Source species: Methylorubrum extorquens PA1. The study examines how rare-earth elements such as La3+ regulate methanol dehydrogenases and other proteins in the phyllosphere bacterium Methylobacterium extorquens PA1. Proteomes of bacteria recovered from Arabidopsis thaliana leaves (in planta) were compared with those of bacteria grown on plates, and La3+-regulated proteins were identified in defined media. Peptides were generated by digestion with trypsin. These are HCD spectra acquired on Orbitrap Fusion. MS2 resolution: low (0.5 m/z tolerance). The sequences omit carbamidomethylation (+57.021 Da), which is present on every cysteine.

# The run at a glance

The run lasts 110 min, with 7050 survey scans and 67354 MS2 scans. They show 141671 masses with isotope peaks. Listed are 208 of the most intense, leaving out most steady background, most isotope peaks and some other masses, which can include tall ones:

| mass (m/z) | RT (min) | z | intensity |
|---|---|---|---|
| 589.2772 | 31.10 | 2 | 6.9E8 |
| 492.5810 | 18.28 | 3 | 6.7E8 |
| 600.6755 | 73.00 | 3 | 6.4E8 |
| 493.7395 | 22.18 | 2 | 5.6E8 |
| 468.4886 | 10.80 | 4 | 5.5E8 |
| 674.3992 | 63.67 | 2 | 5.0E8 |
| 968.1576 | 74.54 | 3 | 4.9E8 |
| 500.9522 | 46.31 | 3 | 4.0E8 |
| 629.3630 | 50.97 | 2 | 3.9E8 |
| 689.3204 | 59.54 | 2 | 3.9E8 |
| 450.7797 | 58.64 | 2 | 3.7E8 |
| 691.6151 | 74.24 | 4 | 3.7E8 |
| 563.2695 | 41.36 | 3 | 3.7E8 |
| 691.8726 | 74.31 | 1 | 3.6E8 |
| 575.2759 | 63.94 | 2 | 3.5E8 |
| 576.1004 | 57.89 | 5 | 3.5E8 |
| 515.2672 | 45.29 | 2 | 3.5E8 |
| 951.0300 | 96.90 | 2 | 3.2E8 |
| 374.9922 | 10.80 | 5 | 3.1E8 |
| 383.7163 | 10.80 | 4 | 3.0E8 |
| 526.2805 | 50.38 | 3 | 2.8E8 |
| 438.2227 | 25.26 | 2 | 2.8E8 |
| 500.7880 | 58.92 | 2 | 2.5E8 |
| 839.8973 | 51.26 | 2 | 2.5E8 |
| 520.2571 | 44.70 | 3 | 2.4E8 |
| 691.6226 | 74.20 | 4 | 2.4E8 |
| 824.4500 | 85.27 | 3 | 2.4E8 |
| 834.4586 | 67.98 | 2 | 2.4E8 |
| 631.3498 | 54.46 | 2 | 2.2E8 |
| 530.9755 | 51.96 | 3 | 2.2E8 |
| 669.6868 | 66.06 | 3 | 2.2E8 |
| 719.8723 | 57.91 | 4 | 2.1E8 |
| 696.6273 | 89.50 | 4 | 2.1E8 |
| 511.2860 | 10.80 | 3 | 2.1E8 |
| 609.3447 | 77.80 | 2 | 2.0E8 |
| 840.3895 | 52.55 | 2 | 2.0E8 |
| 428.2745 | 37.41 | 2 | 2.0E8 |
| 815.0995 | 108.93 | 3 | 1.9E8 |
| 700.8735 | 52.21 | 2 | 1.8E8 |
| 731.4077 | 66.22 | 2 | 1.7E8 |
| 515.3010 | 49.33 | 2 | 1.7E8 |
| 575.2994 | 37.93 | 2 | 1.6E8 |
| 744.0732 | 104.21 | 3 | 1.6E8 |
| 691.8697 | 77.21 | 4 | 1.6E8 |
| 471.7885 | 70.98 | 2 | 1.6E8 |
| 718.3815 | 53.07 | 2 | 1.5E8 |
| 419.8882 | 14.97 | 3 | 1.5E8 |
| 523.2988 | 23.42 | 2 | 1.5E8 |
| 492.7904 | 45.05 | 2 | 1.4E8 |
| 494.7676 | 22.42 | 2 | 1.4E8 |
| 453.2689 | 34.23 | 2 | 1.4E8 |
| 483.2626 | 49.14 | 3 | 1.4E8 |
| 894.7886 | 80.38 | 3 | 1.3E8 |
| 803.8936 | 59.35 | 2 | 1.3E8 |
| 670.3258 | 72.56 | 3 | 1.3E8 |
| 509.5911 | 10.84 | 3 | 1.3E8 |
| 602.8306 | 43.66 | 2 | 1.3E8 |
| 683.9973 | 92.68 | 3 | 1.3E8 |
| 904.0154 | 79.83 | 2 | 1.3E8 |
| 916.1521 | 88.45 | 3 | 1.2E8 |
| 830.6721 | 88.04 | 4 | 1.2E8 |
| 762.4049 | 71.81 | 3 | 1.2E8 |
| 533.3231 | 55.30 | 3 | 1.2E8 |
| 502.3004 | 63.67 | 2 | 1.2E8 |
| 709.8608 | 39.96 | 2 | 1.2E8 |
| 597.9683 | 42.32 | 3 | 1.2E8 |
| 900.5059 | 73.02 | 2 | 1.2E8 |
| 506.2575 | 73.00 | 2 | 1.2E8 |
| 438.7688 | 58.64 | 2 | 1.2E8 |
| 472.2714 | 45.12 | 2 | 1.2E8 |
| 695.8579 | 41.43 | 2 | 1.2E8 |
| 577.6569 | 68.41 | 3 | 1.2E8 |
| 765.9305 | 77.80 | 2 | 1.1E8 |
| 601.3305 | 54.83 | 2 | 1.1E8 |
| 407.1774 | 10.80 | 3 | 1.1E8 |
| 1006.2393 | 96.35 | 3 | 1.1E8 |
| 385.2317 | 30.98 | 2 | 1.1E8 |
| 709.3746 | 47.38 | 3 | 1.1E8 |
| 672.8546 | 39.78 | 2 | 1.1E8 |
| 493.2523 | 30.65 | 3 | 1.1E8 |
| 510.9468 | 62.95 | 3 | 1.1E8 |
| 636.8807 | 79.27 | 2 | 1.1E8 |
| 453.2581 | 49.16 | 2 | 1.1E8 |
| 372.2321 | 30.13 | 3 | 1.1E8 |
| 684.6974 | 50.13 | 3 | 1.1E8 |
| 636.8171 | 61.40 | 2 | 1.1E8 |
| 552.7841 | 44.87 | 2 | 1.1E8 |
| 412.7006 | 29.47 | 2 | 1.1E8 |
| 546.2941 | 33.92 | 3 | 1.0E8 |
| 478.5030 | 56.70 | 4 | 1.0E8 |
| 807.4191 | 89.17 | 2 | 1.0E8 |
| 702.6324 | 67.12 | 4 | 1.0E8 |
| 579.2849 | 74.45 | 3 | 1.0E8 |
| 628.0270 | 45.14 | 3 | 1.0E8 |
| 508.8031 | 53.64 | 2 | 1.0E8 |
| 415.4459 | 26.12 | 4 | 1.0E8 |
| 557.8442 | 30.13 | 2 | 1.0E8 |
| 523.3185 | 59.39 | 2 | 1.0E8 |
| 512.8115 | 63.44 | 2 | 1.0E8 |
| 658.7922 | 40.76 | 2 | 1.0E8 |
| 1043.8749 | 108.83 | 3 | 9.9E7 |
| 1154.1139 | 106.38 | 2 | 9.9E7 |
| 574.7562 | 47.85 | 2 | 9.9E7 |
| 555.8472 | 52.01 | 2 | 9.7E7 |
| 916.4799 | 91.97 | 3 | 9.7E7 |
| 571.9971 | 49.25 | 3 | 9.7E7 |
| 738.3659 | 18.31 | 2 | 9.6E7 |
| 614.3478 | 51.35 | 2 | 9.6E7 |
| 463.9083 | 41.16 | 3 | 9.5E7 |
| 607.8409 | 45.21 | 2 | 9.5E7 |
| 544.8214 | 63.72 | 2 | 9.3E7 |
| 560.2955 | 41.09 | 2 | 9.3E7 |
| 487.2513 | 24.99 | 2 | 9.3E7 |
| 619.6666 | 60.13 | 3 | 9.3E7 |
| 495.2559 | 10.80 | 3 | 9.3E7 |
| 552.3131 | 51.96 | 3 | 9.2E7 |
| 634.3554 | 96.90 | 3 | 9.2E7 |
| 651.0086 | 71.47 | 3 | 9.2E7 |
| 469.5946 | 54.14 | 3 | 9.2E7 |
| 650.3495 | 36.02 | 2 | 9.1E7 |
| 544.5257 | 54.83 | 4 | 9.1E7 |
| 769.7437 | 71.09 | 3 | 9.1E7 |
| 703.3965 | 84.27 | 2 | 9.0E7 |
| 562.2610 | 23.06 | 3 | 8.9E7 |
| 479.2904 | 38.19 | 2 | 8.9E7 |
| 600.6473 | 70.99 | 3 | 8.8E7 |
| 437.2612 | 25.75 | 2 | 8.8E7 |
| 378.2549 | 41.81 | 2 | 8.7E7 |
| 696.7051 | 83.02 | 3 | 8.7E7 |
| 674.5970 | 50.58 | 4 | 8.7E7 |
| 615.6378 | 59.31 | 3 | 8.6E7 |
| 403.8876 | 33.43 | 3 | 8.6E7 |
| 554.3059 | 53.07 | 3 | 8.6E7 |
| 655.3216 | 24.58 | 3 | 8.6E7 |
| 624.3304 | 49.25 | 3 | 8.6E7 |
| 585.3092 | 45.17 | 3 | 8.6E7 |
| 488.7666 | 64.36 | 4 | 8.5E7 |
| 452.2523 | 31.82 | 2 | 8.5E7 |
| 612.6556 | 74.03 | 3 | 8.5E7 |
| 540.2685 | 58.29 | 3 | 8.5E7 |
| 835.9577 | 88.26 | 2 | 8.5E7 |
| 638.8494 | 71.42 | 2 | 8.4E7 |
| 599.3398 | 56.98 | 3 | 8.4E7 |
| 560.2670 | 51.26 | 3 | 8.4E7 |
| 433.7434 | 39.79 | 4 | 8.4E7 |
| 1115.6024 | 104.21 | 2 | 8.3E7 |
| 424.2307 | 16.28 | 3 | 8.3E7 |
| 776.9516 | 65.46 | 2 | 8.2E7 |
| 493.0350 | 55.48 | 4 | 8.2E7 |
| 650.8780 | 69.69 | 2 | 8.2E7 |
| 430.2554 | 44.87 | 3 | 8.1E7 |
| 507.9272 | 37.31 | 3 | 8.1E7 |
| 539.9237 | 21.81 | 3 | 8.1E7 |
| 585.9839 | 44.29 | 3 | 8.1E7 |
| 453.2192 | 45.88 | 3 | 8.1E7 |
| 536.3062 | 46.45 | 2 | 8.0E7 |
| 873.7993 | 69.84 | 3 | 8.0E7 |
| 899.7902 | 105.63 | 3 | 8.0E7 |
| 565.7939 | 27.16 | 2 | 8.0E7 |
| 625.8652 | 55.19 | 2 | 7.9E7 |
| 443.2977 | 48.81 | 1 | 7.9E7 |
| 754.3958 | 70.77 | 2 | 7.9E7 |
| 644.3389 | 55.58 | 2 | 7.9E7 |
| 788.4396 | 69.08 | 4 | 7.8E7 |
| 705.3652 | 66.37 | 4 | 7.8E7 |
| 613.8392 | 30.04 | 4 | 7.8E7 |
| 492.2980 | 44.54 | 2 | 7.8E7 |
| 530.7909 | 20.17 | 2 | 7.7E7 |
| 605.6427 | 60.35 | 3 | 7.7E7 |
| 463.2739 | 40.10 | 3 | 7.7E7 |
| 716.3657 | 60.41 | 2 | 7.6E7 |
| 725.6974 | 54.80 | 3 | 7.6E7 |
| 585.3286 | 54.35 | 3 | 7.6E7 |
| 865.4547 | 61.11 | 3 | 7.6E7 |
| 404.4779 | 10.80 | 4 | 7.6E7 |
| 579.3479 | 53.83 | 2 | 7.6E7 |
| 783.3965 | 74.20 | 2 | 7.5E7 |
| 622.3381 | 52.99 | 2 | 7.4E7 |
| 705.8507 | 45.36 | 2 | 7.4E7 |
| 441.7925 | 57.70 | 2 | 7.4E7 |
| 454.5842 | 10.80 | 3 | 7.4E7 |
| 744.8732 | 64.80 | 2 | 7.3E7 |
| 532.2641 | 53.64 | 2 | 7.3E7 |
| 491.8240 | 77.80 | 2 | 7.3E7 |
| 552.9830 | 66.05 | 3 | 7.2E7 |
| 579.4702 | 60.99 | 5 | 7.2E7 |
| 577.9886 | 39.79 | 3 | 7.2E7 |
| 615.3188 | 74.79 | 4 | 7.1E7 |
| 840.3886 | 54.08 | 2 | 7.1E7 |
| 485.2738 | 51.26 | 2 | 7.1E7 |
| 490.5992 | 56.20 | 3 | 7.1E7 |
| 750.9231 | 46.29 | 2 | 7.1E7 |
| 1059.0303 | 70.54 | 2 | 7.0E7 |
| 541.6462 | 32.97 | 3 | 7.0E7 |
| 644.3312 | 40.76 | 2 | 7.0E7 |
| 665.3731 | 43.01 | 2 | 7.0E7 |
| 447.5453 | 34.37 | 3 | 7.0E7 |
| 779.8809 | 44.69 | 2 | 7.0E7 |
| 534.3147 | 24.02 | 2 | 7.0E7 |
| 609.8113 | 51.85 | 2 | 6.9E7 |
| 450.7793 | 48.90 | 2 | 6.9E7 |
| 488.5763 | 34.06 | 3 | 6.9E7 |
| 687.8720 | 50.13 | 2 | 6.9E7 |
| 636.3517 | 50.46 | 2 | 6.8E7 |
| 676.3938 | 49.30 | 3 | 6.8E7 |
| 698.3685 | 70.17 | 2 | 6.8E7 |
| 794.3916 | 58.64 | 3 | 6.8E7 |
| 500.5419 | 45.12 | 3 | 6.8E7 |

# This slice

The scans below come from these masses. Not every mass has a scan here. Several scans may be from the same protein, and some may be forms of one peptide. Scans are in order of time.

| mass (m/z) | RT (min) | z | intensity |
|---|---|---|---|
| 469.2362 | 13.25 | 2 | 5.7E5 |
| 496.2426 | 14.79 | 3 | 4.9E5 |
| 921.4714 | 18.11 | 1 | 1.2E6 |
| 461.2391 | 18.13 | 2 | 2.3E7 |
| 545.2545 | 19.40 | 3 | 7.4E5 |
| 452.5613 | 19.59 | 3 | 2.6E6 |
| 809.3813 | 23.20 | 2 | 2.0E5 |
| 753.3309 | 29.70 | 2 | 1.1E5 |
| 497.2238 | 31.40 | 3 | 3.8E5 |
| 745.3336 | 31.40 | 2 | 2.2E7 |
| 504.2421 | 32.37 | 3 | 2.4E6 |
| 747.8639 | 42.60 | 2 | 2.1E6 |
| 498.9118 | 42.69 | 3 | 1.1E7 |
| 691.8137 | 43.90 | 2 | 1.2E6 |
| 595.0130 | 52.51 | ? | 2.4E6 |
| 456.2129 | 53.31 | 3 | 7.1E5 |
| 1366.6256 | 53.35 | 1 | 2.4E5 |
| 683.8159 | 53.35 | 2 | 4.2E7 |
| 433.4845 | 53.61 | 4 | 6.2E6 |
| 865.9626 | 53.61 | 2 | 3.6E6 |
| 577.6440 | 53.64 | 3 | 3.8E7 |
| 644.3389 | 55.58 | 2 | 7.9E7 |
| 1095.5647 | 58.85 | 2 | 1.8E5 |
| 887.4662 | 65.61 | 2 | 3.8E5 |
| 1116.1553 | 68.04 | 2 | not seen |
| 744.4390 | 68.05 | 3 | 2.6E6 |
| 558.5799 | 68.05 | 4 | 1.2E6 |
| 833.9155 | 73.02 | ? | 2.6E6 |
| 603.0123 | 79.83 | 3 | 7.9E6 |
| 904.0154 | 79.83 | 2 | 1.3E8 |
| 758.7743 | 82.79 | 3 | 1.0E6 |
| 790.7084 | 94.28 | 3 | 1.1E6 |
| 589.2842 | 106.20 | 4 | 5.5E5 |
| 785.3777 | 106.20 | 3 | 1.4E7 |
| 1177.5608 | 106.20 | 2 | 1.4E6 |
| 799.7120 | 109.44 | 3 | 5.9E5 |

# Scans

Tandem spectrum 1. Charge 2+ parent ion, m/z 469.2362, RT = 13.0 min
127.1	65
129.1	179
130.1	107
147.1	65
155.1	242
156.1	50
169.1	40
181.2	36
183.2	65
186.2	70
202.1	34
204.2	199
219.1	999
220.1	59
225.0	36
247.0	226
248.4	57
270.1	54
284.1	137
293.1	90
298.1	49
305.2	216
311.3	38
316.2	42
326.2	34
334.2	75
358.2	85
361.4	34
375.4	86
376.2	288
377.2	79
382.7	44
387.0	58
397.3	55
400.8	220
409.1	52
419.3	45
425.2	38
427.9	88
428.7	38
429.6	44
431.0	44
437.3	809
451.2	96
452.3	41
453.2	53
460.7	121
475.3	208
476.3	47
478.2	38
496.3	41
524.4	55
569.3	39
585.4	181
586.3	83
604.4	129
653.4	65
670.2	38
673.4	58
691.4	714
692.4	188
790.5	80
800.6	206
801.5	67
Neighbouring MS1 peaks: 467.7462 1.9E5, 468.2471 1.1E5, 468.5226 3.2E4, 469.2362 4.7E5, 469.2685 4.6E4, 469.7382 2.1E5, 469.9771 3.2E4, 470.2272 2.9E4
Interpreted peaks: y(1)-H2O (129.1) | y(1) (147.1) | y(2)-H2O (186.2) | y(2) (204.2) | a(2) (219.1) | b(2) (247.0) | y(3) (305.2) | b(3)-H2O (316.2) | b(3) (334.2) | y(4)-H2O (358.2) | y(4) (376.2) | y(4) isotope (377.2) | y(5) (475.3) | y(5) isotope (476.3) | y(6) (604.4) | y(7)-H2O (673.4) | y(7) (691.4) | y(7) isotope (692.4) | y(8) (790.5)
Call: M(ox)VSEVATGK (confident, 99%)

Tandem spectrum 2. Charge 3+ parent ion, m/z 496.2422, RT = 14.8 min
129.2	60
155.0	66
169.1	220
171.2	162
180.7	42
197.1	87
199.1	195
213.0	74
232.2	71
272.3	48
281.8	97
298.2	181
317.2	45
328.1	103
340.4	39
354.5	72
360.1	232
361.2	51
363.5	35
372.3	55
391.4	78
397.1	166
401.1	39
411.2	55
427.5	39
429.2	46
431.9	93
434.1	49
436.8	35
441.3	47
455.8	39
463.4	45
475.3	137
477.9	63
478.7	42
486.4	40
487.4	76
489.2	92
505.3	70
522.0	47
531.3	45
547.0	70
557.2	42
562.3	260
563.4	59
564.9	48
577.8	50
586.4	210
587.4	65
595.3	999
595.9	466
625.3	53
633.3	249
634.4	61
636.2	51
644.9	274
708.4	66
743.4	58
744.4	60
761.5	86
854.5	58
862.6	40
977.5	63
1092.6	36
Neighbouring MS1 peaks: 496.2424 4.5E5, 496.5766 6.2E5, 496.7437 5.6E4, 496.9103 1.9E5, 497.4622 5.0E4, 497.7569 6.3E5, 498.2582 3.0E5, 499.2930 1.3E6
Interpreted peaks: a(2) (171.2) | y(3)++ (180.7) | b(2) (199.1) | y(5)++ (281.8) | b(3) (298.2) | y(6)++ (317.2) | y(3) (360.1) | y(3) isotope (361.2) | y(8)++ (431.9) | y(4) (475.3) | y(9)++ (489.2) | y(10)++ (547.0) | y(5) (562.3) | y(5) isotope (563.4) | y(11)-H2O++ (586.4) | y(11)++ (595.3) | b(6) (625.3) | y(6) (633.3) | y(6) isotope (634.4) | y(12)++ (644.9) | y(7)-H2O (743.4) | y(7)-NH3 (744.4) | y(7) (761.5) | b(8) (854.5) | y(8) (862.6) | y(9) (977.5) | y(10) (1092.6)
Call: TPVPDDTQASDGRK (confident, 99%)

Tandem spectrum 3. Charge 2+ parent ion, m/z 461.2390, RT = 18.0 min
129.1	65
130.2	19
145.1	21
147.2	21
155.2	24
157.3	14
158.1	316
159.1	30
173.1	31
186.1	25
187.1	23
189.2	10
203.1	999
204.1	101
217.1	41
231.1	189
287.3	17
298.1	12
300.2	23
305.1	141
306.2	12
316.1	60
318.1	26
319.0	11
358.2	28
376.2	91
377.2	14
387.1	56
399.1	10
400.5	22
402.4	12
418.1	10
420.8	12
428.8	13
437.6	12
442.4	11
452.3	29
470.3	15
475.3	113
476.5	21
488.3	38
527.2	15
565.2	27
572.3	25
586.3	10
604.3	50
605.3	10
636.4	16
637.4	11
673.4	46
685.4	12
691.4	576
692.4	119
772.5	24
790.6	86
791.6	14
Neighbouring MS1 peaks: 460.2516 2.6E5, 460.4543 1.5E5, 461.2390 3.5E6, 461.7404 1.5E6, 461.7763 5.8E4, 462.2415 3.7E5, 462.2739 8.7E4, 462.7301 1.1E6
Relative to scan 1, this peptide measures about 15.99 Da lighter. The peaks in common include that scan's y(1), y(2), y(3), y(4), y(5), y(6), y(7) and y(8). Shifted by that mass: that scan's b(2) to 231.1, b(3) to 318.1.
Interpreted peaks: y(1)-H2O (129.1) | y(1) (147.2) | y(2)-H2O (186.1) | a(2) (203.1) | y(2) (204.1) | b(2) (231.1) | b(3)-H2O (300.2) | y(3) (305.1) | b(3) (318.1) | y(4)-H2O (358.2) | y(4) (376.2) | y(4) isotope (377.2) | precursor-H2O++ (452.3) | y(5) (475.3) | y(6) (604.3) | y(6) isotope (605.3) | y(7)-H2O (673.4) | y(7) (691.4) | y(7) isotope (692.4) | y(8)-H2O (772.5) | y(8) (790.6) | y(8) isotope (791.6)
Call: MVSEVATGK (confident, 99%)

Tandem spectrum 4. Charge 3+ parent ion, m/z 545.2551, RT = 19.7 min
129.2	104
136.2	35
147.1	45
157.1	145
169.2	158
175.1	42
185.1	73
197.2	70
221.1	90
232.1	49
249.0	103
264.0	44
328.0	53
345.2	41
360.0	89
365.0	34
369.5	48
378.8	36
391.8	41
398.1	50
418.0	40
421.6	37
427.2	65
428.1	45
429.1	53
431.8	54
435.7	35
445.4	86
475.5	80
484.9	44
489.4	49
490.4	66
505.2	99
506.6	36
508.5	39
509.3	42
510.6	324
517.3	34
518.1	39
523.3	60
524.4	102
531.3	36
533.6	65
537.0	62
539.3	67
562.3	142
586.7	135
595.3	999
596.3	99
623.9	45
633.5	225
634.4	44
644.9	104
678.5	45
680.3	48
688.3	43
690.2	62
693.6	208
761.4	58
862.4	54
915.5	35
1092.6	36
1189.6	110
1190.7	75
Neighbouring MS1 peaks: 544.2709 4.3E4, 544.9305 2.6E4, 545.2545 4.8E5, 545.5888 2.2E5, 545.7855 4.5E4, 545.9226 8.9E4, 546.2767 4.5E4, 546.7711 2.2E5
Relative to scan 2, this peptide measures about 147.04 Da heavier. The peaks in common include that scan's y(6), y(7), y(8), y(8)++, y(9)++, y(10), y(11)++ and y(12)++. Moved by the same mass: scan 2's b(3) to 445.4 (b(4) here).
Interpreted peaks: y(1)-H2O (129.2) | y(1) (147.1) | a(2) (221.1) | b(2) (249.0) | y(3) (360.0) | b(4)-H2O (427.2) | y(8)++ (431.8) | b(4) (445.4) | y(9)++ (489.4) | b(5)-H2O (524.4) | y(5) (562.3) | y(11)-H2O++ or y(11)-NH3++ (586.7) | y(11)++ (595.3) | y(6) (633.5) | y(6) isotope (634.4) | y(12)++ (644.9) | y(13)++ (693.6) | y(7) (761.4) | y(8) (862.4) | y(10) (1092.6) | y(11) (1189.6) | y(11) isotope (1190.7)
Call: M(ox)TPVPDDTQASDGRK (confident, 99%)

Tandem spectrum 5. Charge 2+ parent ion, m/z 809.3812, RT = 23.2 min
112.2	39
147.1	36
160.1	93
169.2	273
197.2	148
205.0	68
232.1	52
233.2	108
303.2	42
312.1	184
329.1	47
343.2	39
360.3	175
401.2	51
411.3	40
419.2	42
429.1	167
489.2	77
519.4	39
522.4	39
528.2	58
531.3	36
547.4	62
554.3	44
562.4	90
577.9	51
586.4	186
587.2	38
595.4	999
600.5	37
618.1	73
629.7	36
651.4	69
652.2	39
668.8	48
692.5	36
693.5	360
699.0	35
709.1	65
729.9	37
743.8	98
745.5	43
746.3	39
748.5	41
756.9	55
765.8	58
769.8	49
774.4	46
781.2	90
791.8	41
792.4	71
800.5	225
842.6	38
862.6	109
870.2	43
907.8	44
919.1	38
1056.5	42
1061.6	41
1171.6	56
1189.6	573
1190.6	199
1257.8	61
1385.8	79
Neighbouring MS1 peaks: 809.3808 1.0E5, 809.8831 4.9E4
Relative to scan 4, this peptide measures about 16.00 Da lighter. Shared peaks include that scan's y(1), y(3), y(5), y(8), y(11), y(11)++ and y(13)++. Moved by the same mass: scan 4's b(2) to 233.2.
Interpreted peaks: y(1) (147.1) | b(2) (233.2) | y(2) (303.2) | b(3)-H2O (312.1) | y(3) (360.3) | b(4)-H2O (411.3) | y(5) (562.4) | y(11)-H2O++ (586.4) | y(11)++ (595.4) | y(13)++ (693.5) | y(14)++ (743.8) | precursor-H2O++ (800.5) | y(8) (862.6) | b(10) (1056.5) | y(11)-H2O (1171.6) | y(11) (1189.6) | y(11) isotope (1190.6) | y(13) (1385.8)
Call: MTPVPDDTQASDGRK (confident, 99%)

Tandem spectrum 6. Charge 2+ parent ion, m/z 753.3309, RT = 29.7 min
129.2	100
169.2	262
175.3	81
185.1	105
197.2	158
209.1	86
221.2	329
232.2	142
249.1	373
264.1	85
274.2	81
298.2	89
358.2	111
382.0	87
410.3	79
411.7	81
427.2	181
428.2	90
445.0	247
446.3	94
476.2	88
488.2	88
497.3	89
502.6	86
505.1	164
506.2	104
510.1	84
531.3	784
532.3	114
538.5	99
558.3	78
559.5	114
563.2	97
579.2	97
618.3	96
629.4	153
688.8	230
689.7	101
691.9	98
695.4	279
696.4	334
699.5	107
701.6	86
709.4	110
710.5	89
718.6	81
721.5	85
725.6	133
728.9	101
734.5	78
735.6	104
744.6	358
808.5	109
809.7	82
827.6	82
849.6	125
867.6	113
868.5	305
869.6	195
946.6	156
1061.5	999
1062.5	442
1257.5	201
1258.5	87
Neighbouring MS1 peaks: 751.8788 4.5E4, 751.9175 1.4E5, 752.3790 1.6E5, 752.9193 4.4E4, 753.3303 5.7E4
Relative to scan 4, this peptide measures about 128.10 Da lighter. Shared peaks include scan 4's b(2) and b(4). Moved by the same mass, divided by the ion's charge: that scan's y(3) to 232.2 (y(2) here), y(6) to 505.1 (y(5) here), y(8) to 734.5 (y(7) here), y(11) to 1061.5 (y(10) here), y(11)++ to 531.3 (y(10)++ here).
Interpreted peaks: y(1) (175.3) | a(2) (221.2) | y(2) (232.2) | b(2) (249.1) | b(4)-H2O (427.2) | b(4) (445.0) | y(5)-NH3 (488.2) | y(5) (505.1) | y(10)++ (531.3) | y(12)++ or a(6) (629.4) | y(7) (734.5) | precursor-H2O++ (744.6) | y(8) (849.6) | y(10) (1061.5) | y(10) isotope (1062.5) | y(12) (1257.5) | y(12) isotope (1258.5)
Call: M(ox)TPVPDDTQASDGR (confident, 99%)

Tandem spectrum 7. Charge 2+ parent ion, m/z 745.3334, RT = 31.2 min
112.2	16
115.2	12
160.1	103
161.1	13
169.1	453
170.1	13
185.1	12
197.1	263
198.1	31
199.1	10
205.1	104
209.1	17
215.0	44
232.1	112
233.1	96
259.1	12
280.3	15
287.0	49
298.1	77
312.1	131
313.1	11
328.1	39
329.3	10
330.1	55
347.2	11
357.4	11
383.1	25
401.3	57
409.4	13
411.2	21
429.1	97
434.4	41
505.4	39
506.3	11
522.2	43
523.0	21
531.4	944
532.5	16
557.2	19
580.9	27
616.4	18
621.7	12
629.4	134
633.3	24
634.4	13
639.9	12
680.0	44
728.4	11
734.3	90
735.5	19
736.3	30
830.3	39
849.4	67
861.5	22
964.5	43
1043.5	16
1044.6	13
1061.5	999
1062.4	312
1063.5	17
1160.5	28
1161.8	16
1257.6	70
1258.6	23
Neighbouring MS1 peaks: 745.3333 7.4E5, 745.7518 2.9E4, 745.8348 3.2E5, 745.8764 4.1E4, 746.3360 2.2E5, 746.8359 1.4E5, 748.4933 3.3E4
Relative to scan 6, the neutral mass is about 16.00 Da lighter. Shared peaks include scan 6's y(2), y(5), y(7), y(8), y(10), y(10)++ and y(12). Moved by the same mass: scan 6's b(2) to 233.1, b(4) to 429.1.
Interpreted peaks: a(2) (205.1) | y(2) (232.1) | b(2) (233.1) | b(3)-H2O (312.1) | a(4) (401.3) | b(4)-H2O (411.2) | b(4) (429.1) | y(4) (434.4) | y(5) (505.4) | y(5) isotope (506.3) | y(10)-H2O++ (522.2) | y(10)++ (531.4) | y(11)++ (580.9) | y(12)++ (629.4) | y(6) (633.3) | y(6) isotope (634.4) | y(13)++ (680.0) | y(7) (734.3) | y(7) isotope (735.5) | precursor-H2O++ (736.3) | y(8) (849.4) | y(9) (964.5) | y(10) (1061.5) | y(10) isotope (1062.4) | y(11) (1160.5) | y(12) (1257.6)
Call: MTPVPDDTQASDGR (confident, 99%)

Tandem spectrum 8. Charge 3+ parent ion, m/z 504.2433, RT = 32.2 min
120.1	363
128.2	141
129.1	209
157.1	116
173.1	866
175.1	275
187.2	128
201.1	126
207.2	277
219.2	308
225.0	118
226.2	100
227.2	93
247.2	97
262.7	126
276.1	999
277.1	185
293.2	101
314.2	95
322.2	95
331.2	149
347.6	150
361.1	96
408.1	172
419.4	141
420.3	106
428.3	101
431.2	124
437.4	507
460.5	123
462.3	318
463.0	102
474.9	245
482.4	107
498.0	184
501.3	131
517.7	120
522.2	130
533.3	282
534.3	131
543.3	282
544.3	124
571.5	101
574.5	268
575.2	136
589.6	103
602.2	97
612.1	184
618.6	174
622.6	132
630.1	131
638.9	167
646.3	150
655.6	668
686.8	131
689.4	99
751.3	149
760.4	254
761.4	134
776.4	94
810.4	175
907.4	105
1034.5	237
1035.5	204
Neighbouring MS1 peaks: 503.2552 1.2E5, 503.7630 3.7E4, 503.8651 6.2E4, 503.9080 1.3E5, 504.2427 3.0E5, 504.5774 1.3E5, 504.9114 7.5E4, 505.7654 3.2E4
Interpreted peaks: F immonium (120.1) | y(1) (175.1) | b(3)++ (187.2) | b(2) (276.1) | y(3)-NH3 (314.2) | y(3) or y(6)++ (331.2) | y(4) (462.3) | b(4) (501.3) | y(5) (533.3) | y(5) isotope (534.3) | y(11)++ (618.6) | y(7) (776.4)
Call: KM(ox)PQSFDQAMGVR (confident, 99%)

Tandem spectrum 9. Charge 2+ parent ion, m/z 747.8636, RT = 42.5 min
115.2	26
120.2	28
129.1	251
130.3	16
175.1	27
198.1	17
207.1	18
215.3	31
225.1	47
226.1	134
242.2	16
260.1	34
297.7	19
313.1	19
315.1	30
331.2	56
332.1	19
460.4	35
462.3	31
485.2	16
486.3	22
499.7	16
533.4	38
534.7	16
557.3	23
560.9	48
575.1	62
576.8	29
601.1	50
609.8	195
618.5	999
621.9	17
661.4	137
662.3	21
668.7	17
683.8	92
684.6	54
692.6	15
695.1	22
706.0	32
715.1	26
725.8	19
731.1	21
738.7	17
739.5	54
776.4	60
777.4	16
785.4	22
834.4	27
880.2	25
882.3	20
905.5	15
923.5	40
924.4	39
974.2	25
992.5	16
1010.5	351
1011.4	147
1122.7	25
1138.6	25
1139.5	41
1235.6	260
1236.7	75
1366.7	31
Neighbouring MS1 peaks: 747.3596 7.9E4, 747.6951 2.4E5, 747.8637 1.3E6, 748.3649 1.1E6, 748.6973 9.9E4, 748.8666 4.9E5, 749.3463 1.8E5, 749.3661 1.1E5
Against scan 8, this peptide measures about 16.00 Da lighter. The peaks in common include that scan's y(1), y(4), y(5), y(7) and y(11)++. Moved by the same mass: scan 8's b(2) to 260.1.
Interpreted peaks: F immonium (120.2) | y(1) (175.1) | b(2)-H2O (242.2) | b(2) (260.1) | y(4) (462.3) | y(5) (533.4) | y(11)++ (618.5) | y(6) (661.4) | y(6) isotope (662.3) | y(12)++ (683.8) | y(7) (776.4) | y(7) isotope (777.4) | b(7) (834.4) | y(8) (923.5) | y(9)-H2O (992.5) | y(9) (1010.5) | y(9) isotope (1011.4) | y(10) (1138.6) | y(11) (1235.6) | y(11) isotope (1236.7) | y(12) (1366.7)
Call: KMPQSFDQAMGVR (confident, 99%)

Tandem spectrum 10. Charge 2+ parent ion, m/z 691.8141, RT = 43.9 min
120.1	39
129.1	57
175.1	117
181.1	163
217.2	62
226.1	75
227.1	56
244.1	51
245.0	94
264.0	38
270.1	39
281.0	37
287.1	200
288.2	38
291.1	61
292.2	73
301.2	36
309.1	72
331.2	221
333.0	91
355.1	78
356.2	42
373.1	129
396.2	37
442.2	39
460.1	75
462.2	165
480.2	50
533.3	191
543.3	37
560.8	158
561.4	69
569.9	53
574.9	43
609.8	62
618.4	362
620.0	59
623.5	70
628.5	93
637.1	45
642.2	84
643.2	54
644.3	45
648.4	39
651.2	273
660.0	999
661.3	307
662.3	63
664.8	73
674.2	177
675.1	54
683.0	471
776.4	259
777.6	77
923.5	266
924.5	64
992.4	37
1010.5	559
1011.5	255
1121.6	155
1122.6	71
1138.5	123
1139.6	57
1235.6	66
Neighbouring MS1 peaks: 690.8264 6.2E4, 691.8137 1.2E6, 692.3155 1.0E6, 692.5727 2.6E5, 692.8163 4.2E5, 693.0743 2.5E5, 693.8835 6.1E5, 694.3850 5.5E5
Relative to scan 8, the neutral mass is about 128.09 Da lighter. Shared peaks include that scan's y(1), y(5), y(7) and y(11)++. Moved by the same mass: that scan's b(4) to 373.1 (b(3) here).
Interpreted peaks: y(1) (175.1) | a(2) (217.2) | b(2) (245.0) | y(3) (331.2) | b(3)-H2O (355.1) | b(3) (373.1) | b(4)-H2O (442.2) | b(4) (460.1) | y(4) or y(8)++ (462.2) | y(5) (533.3) | y(10)-H2O++ (560.8) | y(10)++ (569.9) | y(11)++ (618.4) | y(6) (661.3) | y(6) isotope (662.3) | precursor-H2O++ (683.0) | y(7) (776.4) | y(7) isotope (777.6) | y(8) (923.5) | y(8) isotope (924.5) | y(9)-H2O (992.4) | y(9) (1010.5) | y(9) isotope (1011.5) | y(10)-NH3 (1121.6) | y(10)-NH3 isotope (1122.6) | y(10) (1138.5) | y(10) isotope (1139.6) | y(11) (1235.6)
Call: M(ox)PQSFDQAMGVR (confident, 99%)

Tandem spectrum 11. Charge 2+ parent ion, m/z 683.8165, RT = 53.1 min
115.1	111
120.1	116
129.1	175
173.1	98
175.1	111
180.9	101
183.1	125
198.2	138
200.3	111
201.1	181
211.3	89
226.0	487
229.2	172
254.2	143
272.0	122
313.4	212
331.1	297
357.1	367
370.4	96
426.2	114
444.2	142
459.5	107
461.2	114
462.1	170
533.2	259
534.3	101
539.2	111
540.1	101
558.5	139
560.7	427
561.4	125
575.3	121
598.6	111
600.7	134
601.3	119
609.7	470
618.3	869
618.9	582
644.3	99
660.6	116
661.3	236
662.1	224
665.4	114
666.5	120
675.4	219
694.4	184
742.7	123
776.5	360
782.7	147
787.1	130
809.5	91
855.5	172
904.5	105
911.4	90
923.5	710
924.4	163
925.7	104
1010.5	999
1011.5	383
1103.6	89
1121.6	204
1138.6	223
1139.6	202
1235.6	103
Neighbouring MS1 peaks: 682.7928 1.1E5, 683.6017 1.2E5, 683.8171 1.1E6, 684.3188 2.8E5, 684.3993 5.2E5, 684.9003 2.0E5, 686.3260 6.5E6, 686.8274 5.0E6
Against scan 10, this peptide measures about 16.00 Da lighter. Recurring here: that scan's y(5), y(6), y(7), y(8), y(9), y(10), y(11) and y(11)++. Shifted by that mass: scan 10's b(2) to 229.2, b(3) to 357.1, b(4) to 444.2.
Interpreted peaks: F immonium (120.1) | y(1) (175.1) | a(2) (201.1) | b(2) (229.2) | y(3) (331.1) | b(3) (357.1) | b(4)-H2O (426.2) | b(4) (444.2) | y(4) (462.1) | y(5) (533.2) | y(5) isotope (534.3) | y(11)++ (618.3) | y(6)-NH3 (644.3) | y(6) (661.3) | y(7) (776.5) | y(8) (923.5) | y(8) isotope (924.4) | y(9) (1010.5) | y(9) isotope (1011.5) | y(10) (1138.6) | y(10) isotope (1139.6) | y(11) (1235.6)
Call: MPQSFDQAMGVR (confident, 99%)

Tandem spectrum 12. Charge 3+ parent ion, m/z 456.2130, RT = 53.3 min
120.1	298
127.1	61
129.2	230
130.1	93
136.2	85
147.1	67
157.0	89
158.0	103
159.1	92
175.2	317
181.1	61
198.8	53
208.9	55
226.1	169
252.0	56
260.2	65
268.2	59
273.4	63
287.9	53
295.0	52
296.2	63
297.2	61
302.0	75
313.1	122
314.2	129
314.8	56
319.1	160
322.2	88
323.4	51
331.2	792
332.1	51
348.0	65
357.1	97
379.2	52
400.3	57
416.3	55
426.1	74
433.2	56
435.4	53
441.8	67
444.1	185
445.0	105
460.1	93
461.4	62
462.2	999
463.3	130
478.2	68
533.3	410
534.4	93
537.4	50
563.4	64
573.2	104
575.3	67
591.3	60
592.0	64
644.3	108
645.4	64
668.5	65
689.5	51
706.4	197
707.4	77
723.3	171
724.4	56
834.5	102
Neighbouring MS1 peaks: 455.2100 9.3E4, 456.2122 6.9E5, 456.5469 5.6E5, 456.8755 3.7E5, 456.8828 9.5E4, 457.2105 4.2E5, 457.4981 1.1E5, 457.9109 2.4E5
Same neutral mass as scan 11, in a different charge state and at about the same time. Recurring here: scan 11's b(3), y(1), y(3), y(4) and y(5).
Interpreted peaks: F immonium (120.1) | y(1)-H2O (157.0) | y(1)-NH3 (158.0) | y(1) (175.2) | y(3)-NH3 (314.2) | y(3) (331.2) | b(3) (357.1) | b(4)-H2O (426.1) | y(4) (462.2) | y(4) isotope (463.3) | y(5) (533.3) | y(5) isotope (534.4) | b(5)-H2O (573.2) | b(5) (591.3) | y(6)-NH3 (644.3) | b(6) (706.4) | b(6) isotope (707.4) | b(7) (834.5)
Call: MPQSFDQAMGVR (confident, 99%)

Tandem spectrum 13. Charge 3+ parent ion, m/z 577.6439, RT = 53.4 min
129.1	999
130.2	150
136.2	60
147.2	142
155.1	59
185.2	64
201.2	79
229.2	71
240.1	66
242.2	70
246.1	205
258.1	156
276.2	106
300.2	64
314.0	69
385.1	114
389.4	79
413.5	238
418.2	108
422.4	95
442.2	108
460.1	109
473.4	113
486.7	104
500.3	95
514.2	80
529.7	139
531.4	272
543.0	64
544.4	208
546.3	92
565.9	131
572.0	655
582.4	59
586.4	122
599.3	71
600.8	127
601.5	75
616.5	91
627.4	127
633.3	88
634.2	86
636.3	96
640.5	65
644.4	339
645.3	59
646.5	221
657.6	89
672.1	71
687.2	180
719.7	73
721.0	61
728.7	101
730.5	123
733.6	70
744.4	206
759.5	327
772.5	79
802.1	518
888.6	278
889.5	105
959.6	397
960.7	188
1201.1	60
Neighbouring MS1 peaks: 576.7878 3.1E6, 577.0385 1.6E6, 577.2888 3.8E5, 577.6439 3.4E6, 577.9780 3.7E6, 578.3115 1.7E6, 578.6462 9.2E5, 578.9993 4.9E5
Interpreted peaks: y(1)-H2O (129.1) | y(1) (147.2) | y(2) (276.2) | y(3) (389.4) | b(8)-H2O++ (413.5) | b(8)++ (422.4) | b(4)-H2O (442.2) | b(4) (460.1) | y(5) (531.4) | y(10)++ (544.4) | precursor-H2O+++ (572.0) | b(11)++ or y(11)++ (600.8) | a(6) (616.5) | b(6)-NH3 or b(12)-H2O++ (627.4) | y(12)++ or b(12)++ (636.3) | b(6) (644.4) | b(6) isotope (645.3) | y(6) (646.5) | b(13)++ (672.1) | y(13)++ (687.2) | b(14)++ (728.7) | y(14)++ or a(7) (744.4) | y(7) (759.5) | b(7) (772.5) | y(15)++ (802.1) | y(8) (888.6) | y(8) isotope (889.5) | y(9) (959.6) | y(9) isotope (960.7)
Call: KDDTALKAEIDAALEK (confident, 99%)

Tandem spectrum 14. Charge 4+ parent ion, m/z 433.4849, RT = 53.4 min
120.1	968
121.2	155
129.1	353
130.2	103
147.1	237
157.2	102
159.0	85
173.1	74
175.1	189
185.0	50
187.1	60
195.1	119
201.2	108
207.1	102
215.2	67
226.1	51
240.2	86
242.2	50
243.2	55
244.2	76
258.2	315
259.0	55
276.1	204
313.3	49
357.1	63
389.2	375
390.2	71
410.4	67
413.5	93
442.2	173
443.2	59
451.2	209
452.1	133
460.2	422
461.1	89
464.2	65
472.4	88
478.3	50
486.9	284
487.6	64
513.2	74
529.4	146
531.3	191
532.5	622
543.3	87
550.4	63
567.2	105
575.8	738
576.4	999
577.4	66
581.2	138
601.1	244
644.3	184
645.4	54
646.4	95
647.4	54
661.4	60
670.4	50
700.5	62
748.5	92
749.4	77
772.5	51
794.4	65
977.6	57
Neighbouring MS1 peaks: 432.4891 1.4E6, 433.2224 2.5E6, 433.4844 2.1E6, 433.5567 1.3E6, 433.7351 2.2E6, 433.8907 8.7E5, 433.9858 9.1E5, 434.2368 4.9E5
Same neutral mass as scan 13, at another charge and at about the same time. Recurring here: that scan's b(6), b(7), y(1), y(2), y(3), y(5) and y(6).
Interpreted peaks: y(1)-H2O (129.1) | y(1) (147.1) | y(3)++ (195.1) | b(2)-H2O (226.1) | b(2) (244.2) | y(2) (276.1) | y(3) (389.2) | y(3) isotope (390.2) | y(4)-H2O or b(4)-H2O (442.2) | b(4) or y(4) (460.2) | b(9)++ (486.9) | y(5) (531.3) | b(10)++ (543.3) | y(11)++ or b(11)++ (601.1) | b(6) (644.3) | b(6) isotope (645.4) | y(6) (646.4) | b(7) (772.5)
Call: KDDTALKAEIDAALEK (confident, 99%)

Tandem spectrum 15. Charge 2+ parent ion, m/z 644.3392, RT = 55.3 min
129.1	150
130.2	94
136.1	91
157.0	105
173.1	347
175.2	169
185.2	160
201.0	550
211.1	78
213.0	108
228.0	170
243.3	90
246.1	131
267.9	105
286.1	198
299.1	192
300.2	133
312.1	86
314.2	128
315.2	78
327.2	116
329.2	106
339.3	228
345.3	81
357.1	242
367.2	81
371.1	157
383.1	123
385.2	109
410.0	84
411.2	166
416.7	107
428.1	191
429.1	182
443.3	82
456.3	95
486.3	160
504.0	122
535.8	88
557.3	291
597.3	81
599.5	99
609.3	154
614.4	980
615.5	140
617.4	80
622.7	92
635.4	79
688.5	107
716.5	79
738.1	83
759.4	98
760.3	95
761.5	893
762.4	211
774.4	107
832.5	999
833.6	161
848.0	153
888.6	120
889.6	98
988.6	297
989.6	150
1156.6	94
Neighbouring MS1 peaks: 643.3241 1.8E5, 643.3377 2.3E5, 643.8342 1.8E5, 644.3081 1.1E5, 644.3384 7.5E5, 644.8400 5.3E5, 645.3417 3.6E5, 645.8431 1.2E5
Interpreted peaks: a(2) (173.1) | y(1) (175.2) | b(2) (201.0) | y(2) (246.1) | y(3)-H2O (327.2) | a(4) (329.2) | b(4)-H2O (339.3) | y(3) (345.3) | b(4) (357.1) | y(8)++ (416.7) | a(5) (428.1) | y(4)-NH3 (443.3) | b(5) (456.3) | y(5) (557.3) | y(6) (614.4) | y(6) isotope (615.5) | precursor-H2O++ (635.4) | y(7) (761.5) | y(7) isotope (762.4) | y(8) (832.5) | y(8) isotope (833.6) | y(10) (988.6) | y(10) isotope (989.6)
Call: AEVGVAFGPDVAR (confident, 99%)

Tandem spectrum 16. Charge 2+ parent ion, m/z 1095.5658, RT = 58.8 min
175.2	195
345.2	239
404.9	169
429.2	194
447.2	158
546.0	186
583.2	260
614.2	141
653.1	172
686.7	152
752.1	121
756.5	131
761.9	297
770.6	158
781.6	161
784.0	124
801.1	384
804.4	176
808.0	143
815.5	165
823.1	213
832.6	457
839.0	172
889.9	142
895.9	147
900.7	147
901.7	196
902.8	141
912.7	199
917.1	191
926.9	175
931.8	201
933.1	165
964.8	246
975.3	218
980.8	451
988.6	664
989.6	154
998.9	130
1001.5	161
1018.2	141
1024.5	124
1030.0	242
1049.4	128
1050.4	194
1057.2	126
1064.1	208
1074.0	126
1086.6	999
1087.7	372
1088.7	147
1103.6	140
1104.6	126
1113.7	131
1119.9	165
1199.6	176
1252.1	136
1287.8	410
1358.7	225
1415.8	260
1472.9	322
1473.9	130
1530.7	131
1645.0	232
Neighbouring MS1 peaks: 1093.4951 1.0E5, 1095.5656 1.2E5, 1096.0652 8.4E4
Compared with scan 15, this peptide measures about 902.45 Da heavier. Recurring here: that scan's y(1), y(3), y(8) and y(10). Moved by the same mass: that scan's b(2) to 1103.6 (b(11) here), b(5) to 1358.7 (b(14) here).
Interpreted peaks: y(1) (175.2) | y(3) (345.2) | b(4)-H2O (429.2) | b(4) (447.2) | y(8)-NH3 (815.5) | y(17)++ (823.1) | y(8) (832.6) | y(20)++ (980.8) | y(10) (988.6) | y(10) isotope (989.6) | precursor-H2O++ (1086.6) | y(11) (1087.7) | y(11) isotope (1088.7) | b(11) (1103.6) | y(13) (1287.8) | b(14) (1358.7) | y(14) (1415.8) | y(15) (1472.9) | y(15) isotope (1473.9) | y(17) (1645.0)
Call: MVSEVATGKAEVGVAFGPDVAR (confident, 99%)

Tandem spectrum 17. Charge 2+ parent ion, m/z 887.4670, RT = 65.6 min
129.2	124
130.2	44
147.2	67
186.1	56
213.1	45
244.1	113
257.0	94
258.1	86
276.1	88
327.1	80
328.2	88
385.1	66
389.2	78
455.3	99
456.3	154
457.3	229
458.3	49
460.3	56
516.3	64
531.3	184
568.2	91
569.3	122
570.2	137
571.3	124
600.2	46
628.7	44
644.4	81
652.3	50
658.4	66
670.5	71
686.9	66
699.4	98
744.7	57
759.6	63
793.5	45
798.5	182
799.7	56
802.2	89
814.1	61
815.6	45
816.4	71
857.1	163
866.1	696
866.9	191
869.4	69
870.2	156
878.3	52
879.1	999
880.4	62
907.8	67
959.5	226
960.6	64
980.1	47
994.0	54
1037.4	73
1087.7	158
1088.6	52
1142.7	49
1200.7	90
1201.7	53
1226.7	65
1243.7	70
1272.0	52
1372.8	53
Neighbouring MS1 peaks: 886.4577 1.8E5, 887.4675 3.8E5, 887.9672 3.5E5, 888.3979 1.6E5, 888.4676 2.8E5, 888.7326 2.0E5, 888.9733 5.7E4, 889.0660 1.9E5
Interpreted peaks: none made
Call: unidentified

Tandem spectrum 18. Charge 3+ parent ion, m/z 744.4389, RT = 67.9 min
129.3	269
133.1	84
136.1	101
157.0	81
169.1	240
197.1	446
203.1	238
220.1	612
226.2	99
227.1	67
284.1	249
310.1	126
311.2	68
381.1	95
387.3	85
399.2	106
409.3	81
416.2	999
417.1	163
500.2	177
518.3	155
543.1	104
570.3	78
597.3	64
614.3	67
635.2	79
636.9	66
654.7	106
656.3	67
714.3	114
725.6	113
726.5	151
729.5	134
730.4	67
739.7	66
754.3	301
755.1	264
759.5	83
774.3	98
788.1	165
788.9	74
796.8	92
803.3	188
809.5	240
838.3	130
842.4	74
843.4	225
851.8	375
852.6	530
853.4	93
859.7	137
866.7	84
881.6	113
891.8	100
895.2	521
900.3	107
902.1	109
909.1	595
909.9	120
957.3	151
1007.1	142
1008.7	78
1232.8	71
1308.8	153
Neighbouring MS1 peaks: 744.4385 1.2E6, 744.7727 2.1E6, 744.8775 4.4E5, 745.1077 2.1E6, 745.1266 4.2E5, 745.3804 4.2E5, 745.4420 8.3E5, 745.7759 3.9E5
Interpreted peaks: y(1) (133.1) | y(2)-NH3 (203.1) | y(2) (220.1) | y(4)-NH3 (399.2) | y(4) (416.2) | y(4) isotope (417.1) | y(7) (725.6) | b(14)++ (754.3) | b(16)++ (851.8) | y(9) (881.6) | y(17)-H2O++ (895.2) | b(18)++ (957.3)
Call: AKPKIEAILKEEGVPVLPVSN (fairly confident, 90%)

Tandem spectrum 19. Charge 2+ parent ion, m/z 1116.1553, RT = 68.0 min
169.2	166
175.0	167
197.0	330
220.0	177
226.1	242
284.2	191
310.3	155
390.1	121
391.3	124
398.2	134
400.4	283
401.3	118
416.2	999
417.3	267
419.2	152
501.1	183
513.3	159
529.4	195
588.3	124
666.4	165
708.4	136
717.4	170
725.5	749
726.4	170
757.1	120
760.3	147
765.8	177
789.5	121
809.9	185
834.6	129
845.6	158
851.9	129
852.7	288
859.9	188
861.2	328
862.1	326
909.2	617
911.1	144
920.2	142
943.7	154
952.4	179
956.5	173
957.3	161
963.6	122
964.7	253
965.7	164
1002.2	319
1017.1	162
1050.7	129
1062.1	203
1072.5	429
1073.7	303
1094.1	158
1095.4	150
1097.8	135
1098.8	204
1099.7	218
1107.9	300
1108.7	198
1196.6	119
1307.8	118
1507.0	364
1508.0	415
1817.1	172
Same neutral mass as scan 18, at another charge and at about the same time. The peaks in common include scan 18's y(2), y(4) and y(7).
Interpreted peaks: y(2) (220.0) | y(4)-H2O (398.2) | y(4) (416.2) | y(4) isotope (417.3) | y(5) (529.4) | y(7)-NH3 (708.4) | y(7) (725.5) | y(7) isotope (726.4) | b(8)-NH3 (834.6) | b(9) (964.7) | b(9) isotope (965.7) | b(14) (1507.0) | b(14) isotope (1508.0)
Call: AKPKIEAILKEEGVPVLPVSN (fairly confident, 90%)

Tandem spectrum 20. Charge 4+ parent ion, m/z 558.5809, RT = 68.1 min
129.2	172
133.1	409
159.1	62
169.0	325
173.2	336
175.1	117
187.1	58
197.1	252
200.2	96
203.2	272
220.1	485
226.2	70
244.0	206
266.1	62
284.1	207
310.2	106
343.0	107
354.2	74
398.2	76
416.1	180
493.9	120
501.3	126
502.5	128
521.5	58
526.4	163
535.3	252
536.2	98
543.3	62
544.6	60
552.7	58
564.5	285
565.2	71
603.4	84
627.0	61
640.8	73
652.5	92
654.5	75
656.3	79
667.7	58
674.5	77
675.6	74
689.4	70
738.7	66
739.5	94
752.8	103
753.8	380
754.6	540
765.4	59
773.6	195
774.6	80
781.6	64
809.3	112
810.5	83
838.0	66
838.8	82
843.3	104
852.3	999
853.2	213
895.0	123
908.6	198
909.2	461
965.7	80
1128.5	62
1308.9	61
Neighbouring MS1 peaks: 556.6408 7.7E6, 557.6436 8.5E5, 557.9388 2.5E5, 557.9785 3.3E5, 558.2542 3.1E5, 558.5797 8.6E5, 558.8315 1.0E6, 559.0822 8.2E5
Same neutral mass as scan 18, at another charge and at about the same time. Recurring here: scan 18's b(16)++, y(1), y(2) and y(4).
Interpreted peaks: y(1) (133.1) | b(2) (200.2) | y(2)-NH3 (203.2) | y(2) (220.1) | y(4)-H2O (398.2) | y(4) (416.1) | b(5)-NH3 (521.5) | b(14)++ (753.8) | b(16)-H2O++ (843.3) | b(16)++ (852.3) | y(17)-H2O++ (895.0) | b(17)++ (908.6)
Call: AKPKIEAILKEEGVPVLPVSN (confident, 99%)

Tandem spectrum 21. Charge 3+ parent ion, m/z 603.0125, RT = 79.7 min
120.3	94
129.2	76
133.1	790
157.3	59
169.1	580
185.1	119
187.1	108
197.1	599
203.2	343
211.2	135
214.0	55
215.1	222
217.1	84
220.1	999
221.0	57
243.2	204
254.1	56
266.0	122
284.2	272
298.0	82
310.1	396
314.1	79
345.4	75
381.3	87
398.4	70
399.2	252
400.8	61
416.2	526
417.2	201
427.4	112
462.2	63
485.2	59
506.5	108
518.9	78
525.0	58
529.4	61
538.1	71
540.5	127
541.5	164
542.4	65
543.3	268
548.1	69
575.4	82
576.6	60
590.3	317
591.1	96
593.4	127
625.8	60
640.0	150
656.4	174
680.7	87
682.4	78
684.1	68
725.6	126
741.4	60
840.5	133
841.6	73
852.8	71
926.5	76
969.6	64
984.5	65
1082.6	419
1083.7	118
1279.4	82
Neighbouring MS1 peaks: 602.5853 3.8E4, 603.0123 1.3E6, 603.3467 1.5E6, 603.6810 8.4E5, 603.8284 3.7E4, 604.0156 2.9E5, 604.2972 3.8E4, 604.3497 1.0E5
Against scan 20, this peptide measures about 424.28 Da lighter. Recurring here: that scan's y(1), y(2) and y(4). Shifted by that mass, divided by the ion's charge: scan 20's b(16)++ to 640.0 (b(12)++ here).
Interpreted peaks: y(1) (133.1) | y(2)-NH3 (203.2) | a(2) (215.1) | y(2) (220.1) | b(2) (243.2) | b(3) (314.1) | y(4)-H2O (398.4) | y(4) (416.2) | y(4) isotope (417.2) | b(4) (427.4) | y(5) (529.4) | b(5) (540.5) | b(11)++ (590.3) | b(12)++ (640.0) | y(7) (725.6) | b(8) (926.5) | b(10) (1082.6) | b(10) isotope (1083.7)
Call: IEAILKEEGVPVLPVSN (confident, 99%)

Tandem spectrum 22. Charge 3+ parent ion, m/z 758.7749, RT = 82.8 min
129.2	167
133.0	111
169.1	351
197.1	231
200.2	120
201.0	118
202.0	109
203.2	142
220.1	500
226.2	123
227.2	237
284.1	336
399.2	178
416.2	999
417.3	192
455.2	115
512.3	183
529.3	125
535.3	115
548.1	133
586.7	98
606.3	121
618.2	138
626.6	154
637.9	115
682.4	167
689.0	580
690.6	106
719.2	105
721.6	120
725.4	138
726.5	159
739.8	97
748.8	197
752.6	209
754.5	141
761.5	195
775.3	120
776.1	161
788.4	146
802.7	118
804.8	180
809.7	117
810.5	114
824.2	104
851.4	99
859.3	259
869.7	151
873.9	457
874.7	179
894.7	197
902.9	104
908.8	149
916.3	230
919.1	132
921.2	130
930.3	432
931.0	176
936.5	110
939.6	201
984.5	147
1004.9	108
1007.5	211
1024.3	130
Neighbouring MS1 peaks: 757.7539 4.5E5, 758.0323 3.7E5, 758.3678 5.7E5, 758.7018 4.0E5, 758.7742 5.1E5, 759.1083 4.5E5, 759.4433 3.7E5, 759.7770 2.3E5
Interpreted peaks: none made
Call: no reliable match

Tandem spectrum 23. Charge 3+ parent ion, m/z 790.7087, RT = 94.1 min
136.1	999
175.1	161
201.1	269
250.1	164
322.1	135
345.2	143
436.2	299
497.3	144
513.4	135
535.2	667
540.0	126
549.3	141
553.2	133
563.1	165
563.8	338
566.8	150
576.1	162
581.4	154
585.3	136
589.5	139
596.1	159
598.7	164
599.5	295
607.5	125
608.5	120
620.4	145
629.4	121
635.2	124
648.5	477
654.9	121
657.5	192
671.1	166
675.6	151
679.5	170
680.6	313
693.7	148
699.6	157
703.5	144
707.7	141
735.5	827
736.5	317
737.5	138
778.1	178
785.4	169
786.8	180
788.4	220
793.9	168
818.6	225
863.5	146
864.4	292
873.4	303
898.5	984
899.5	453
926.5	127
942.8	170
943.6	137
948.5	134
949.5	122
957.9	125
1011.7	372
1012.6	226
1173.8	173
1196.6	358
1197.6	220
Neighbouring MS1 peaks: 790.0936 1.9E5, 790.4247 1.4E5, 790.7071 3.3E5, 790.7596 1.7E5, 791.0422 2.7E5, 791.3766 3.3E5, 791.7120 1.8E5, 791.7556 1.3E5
Interpreted peaks: Y immonium (136.1) | y(1) (175.1) | y(2) (322.1) | y(3) (436.2) | y(4) (535.2) | b(10)++ (598.7) | y(5) (648.5) | b(11)++ (680.6) | y(6) (735.5) | y(6) isotope (736.5) | b(13)++ (818.6) | b(7) (863.5) | y(7) (898.5) | y(7) isotope (899.5) | y(8) (1011.7) | y(8) isotope (1012.6) | b(10) (1196.6) | b(10) isotope (1197.6)
Call: DIGRYEEDM(ox)AYLYSLVNFR (confident, 99%)

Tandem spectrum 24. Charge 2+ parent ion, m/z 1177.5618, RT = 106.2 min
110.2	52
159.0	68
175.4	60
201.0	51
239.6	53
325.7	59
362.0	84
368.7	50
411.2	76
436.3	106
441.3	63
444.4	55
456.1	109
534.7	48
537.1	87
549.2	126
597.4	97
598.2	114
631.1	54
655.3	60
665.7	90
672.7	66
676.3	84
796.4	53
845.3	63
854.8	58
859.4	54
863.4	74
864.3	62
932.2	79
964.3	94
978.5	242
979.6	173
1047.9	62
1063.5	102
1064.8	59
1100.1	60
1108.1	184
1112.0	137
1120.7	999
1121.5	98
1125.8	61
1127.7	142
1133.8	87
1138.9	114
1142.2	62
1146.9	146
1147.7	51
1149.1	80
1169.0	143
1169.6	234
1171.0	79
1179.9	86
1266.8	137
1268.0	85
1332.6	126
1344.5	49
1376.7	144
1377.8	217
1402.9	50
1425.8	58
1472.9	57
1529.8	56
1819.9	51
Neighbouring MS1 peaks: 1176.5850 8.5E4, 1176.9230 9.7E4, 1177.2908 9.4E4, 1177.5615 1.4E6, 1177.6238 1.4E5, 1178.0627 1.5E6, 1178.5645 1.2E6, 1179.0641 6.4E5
Interpreted peaks: a(2) (201.0) | y(3) (436.3) | b(7)-H2O (845.3) | b(7) (863.4) | b(8) (978.5) | b(8) isotope (979.6) | y(17)++ (1063.5) | y(11) (1376.7) | b(15) (1819.9)
Call: DIGRYEEDMAYLYSLVNFR (fairly confident, 90%)

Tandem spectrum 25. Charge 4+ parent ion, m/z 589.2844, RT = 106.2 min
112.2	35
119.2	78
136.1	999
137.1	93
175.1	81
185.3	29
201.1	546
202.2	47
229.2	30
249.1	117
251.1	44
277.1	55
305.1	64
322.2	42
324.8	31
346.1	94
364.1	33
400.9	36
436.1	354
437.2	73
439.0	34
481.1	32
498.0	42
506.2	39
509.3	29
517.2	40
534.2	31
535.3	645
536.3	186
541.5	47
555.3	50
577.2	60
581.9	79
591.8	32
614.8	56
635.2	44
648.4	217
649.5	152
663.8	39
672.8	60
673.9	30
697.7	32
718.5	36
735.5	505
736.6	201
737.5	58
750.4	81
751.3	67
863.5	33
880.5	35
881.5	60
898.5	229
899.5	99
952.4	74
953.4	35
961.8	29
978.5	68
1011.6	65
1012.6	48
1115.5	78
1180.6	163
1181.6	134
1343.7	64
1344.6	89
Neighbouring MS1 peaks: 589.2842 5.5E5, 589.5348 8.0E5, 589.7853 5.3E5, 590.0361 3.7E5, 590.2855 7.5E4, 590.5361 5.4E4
The same neutral mass as scan 24, in a different charge state and at about the same time. The peaks in common include scan 24's b(7), b(8) and y(3).
Interpreted peaks: Y immonium (136.1) | y(1) (175.1) | a(2) (201.1) | b(2) (229.2) | y(2)-NH3 (305.1) | y(2) (322.2) | y(5)++ (324.8) | y(3) (436.1) | y(3) isotope (437.2) | y(4) (535.3) | y(4) isotope (536.3) | b(9)++ (555.3) | y(5) (648.4) | y(6) (735.5) | y(6) isotope (736.6) | b(7) (863.5) | y(7)-H2O (880.5) | y(7)-NH3 (881.5) | y(7) (898.5) | y(7) isotope (899.5) | b(8) (978.5) | y(8) (1011.6) | y(8) isotope (1012.6) | b(10) (1180.6) | b(10) isotope (1181.6) | b(11) (1343.7)
Call: DIGRYEEDMAYLYSLVNFR (confident, 99%)

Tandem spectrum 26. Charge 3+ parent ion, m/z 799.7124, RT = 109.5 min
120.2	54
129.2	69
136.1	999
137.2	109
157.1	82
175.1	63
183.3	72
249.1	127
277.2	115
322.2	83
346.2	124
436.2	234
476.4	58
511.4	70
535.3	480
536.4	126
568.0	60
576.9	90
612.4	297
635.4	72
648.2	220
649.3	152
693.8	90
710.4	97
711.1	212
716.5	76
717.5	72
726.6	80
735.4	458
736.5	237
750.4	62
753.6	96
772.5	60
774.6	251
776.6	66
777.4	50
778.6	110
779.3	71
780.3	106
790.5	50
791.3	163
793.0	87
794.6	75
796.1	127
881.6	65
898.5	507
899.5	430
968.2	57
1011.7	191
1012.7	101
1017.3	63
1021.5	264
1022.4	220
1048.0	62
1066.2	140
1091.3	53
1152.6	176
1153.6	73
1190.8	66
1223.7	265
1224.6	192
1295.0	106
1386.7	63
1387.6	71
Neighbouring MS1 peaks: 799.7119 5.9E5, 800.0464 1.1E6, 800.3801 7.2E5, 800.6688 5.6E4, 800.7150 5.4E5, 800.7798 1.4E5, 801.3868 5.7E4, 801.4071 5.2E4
Interpreted peaks: none made
Call: unidentified

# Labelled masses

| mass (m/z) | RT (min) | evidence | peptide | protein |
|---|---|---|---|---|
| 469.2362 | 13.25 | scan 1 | M(ox)VSEVATGK | mxaJ |
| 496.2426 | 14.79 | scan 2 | TPVPDDTQASDGRK | mxaJ |
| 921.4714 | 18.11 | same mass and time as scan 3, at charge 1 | MVSEVATGK | mxaJ |
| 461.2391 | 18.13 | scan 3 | MVSEVATGK | mxaJ |
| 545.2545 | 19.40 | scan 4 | M(ox)TPVPDDTQASDGRK | mxaJ |
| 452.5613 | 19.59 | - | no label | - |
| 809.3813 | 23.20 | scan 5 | MTPVPDDTQASDGRK | mxaJ |
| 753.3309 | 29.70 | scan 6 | M(ox)TPVPDDTQASDGR | mxaJ |
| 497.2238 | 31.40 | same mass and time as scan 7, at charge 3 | MTPVPDDTQASDGR | mxaJ |
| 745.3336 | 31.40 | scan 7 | MTPVPDDTQASDGR | mxaJ |
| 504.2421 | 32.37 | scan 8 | KM(ox)PQSFDQAMGVR | mxaJ |
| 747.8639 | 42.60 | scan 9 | KMPQSFDQAMGVR | mxaJ |
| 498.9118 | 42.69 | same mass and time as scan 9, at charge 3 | KMPQSFDQAMGVR | mxaJ |
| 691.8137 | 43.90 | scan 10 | M(ox)PQSFDQAMGVR | mxaJ |
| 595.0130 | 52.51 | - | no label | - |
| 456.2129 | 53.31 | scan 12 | MPQSFDQAMGVR | mxaJ |
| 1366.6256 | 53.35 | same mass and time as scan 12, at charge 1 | MPQSFDQAMGVR | mxaJ |
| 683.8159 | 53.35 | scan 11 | MPQSFDQAMGVR | mxaJ |
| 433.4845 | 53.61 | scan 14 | KDDTALKAEIDAALEK | mxaJ |
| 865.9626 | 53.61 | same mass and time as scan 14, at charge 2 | KDDTALKAEIDAALEK | mxaJ |
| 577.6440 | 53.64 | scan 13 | KDDTALKAEIDAALEK | mxaJ |
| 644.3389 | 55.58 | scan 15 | AEVGVAFGPDVAR | mxaJ |
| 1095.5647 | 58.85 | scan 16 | MVSEVATGKAEVGVAFGPDVAR | mxaJ |
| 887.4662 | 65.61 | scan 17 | no label | - |
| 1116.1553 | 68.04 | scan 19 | AKPKIEAILKEEGVPVLPVSN | mxaJ |
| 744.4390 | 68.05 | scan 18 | AKPKIEAILKEEGVPVLPVSN | mxaJ |
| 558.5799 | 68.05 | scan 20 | AKPKIEAILKEEGVPVLPVSN | mxaJ |
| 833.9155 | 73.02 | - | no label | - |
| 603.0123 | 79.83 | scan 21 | IEAILKEEGVPVLPVSN | mxaJ |
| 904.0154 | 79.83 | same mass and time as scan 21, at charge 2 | IEAILKEEGVPVLPVSN | mxaJ |
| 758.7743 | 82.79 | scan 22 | no label | - |
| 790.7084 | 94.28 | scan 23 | DIGRYEEDM(ox)AYLYSLVNFR | mxaJ |
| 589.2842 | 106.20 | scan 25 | DIGRYEEDMAYLYSLVNFR | mxaJ |
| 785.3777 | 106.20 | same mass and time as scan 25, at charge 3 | DIGRYEEDMAYLYSLVNFR | mxaJ |
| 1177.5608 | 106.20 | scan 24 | DIGRYEEDMAYLYSLVNFR | mxaJ |
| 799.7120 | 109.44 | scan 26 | no label | - |

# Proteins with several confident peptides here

- Scans 1, 2, 3, 4, 5, 6, 7, 8, 9, 10, 11, 12, 13, 14, 15, 16, 18, 19, 20, 21, 23, 24 and 25: 12 peptides of Methanol oxidation protein MxaJ (mxaJ, A0A2N9AKP6, Methylorubrum extorquens). These scans cover residues 173-191, 205-226 and 237-300 of its 300 residues.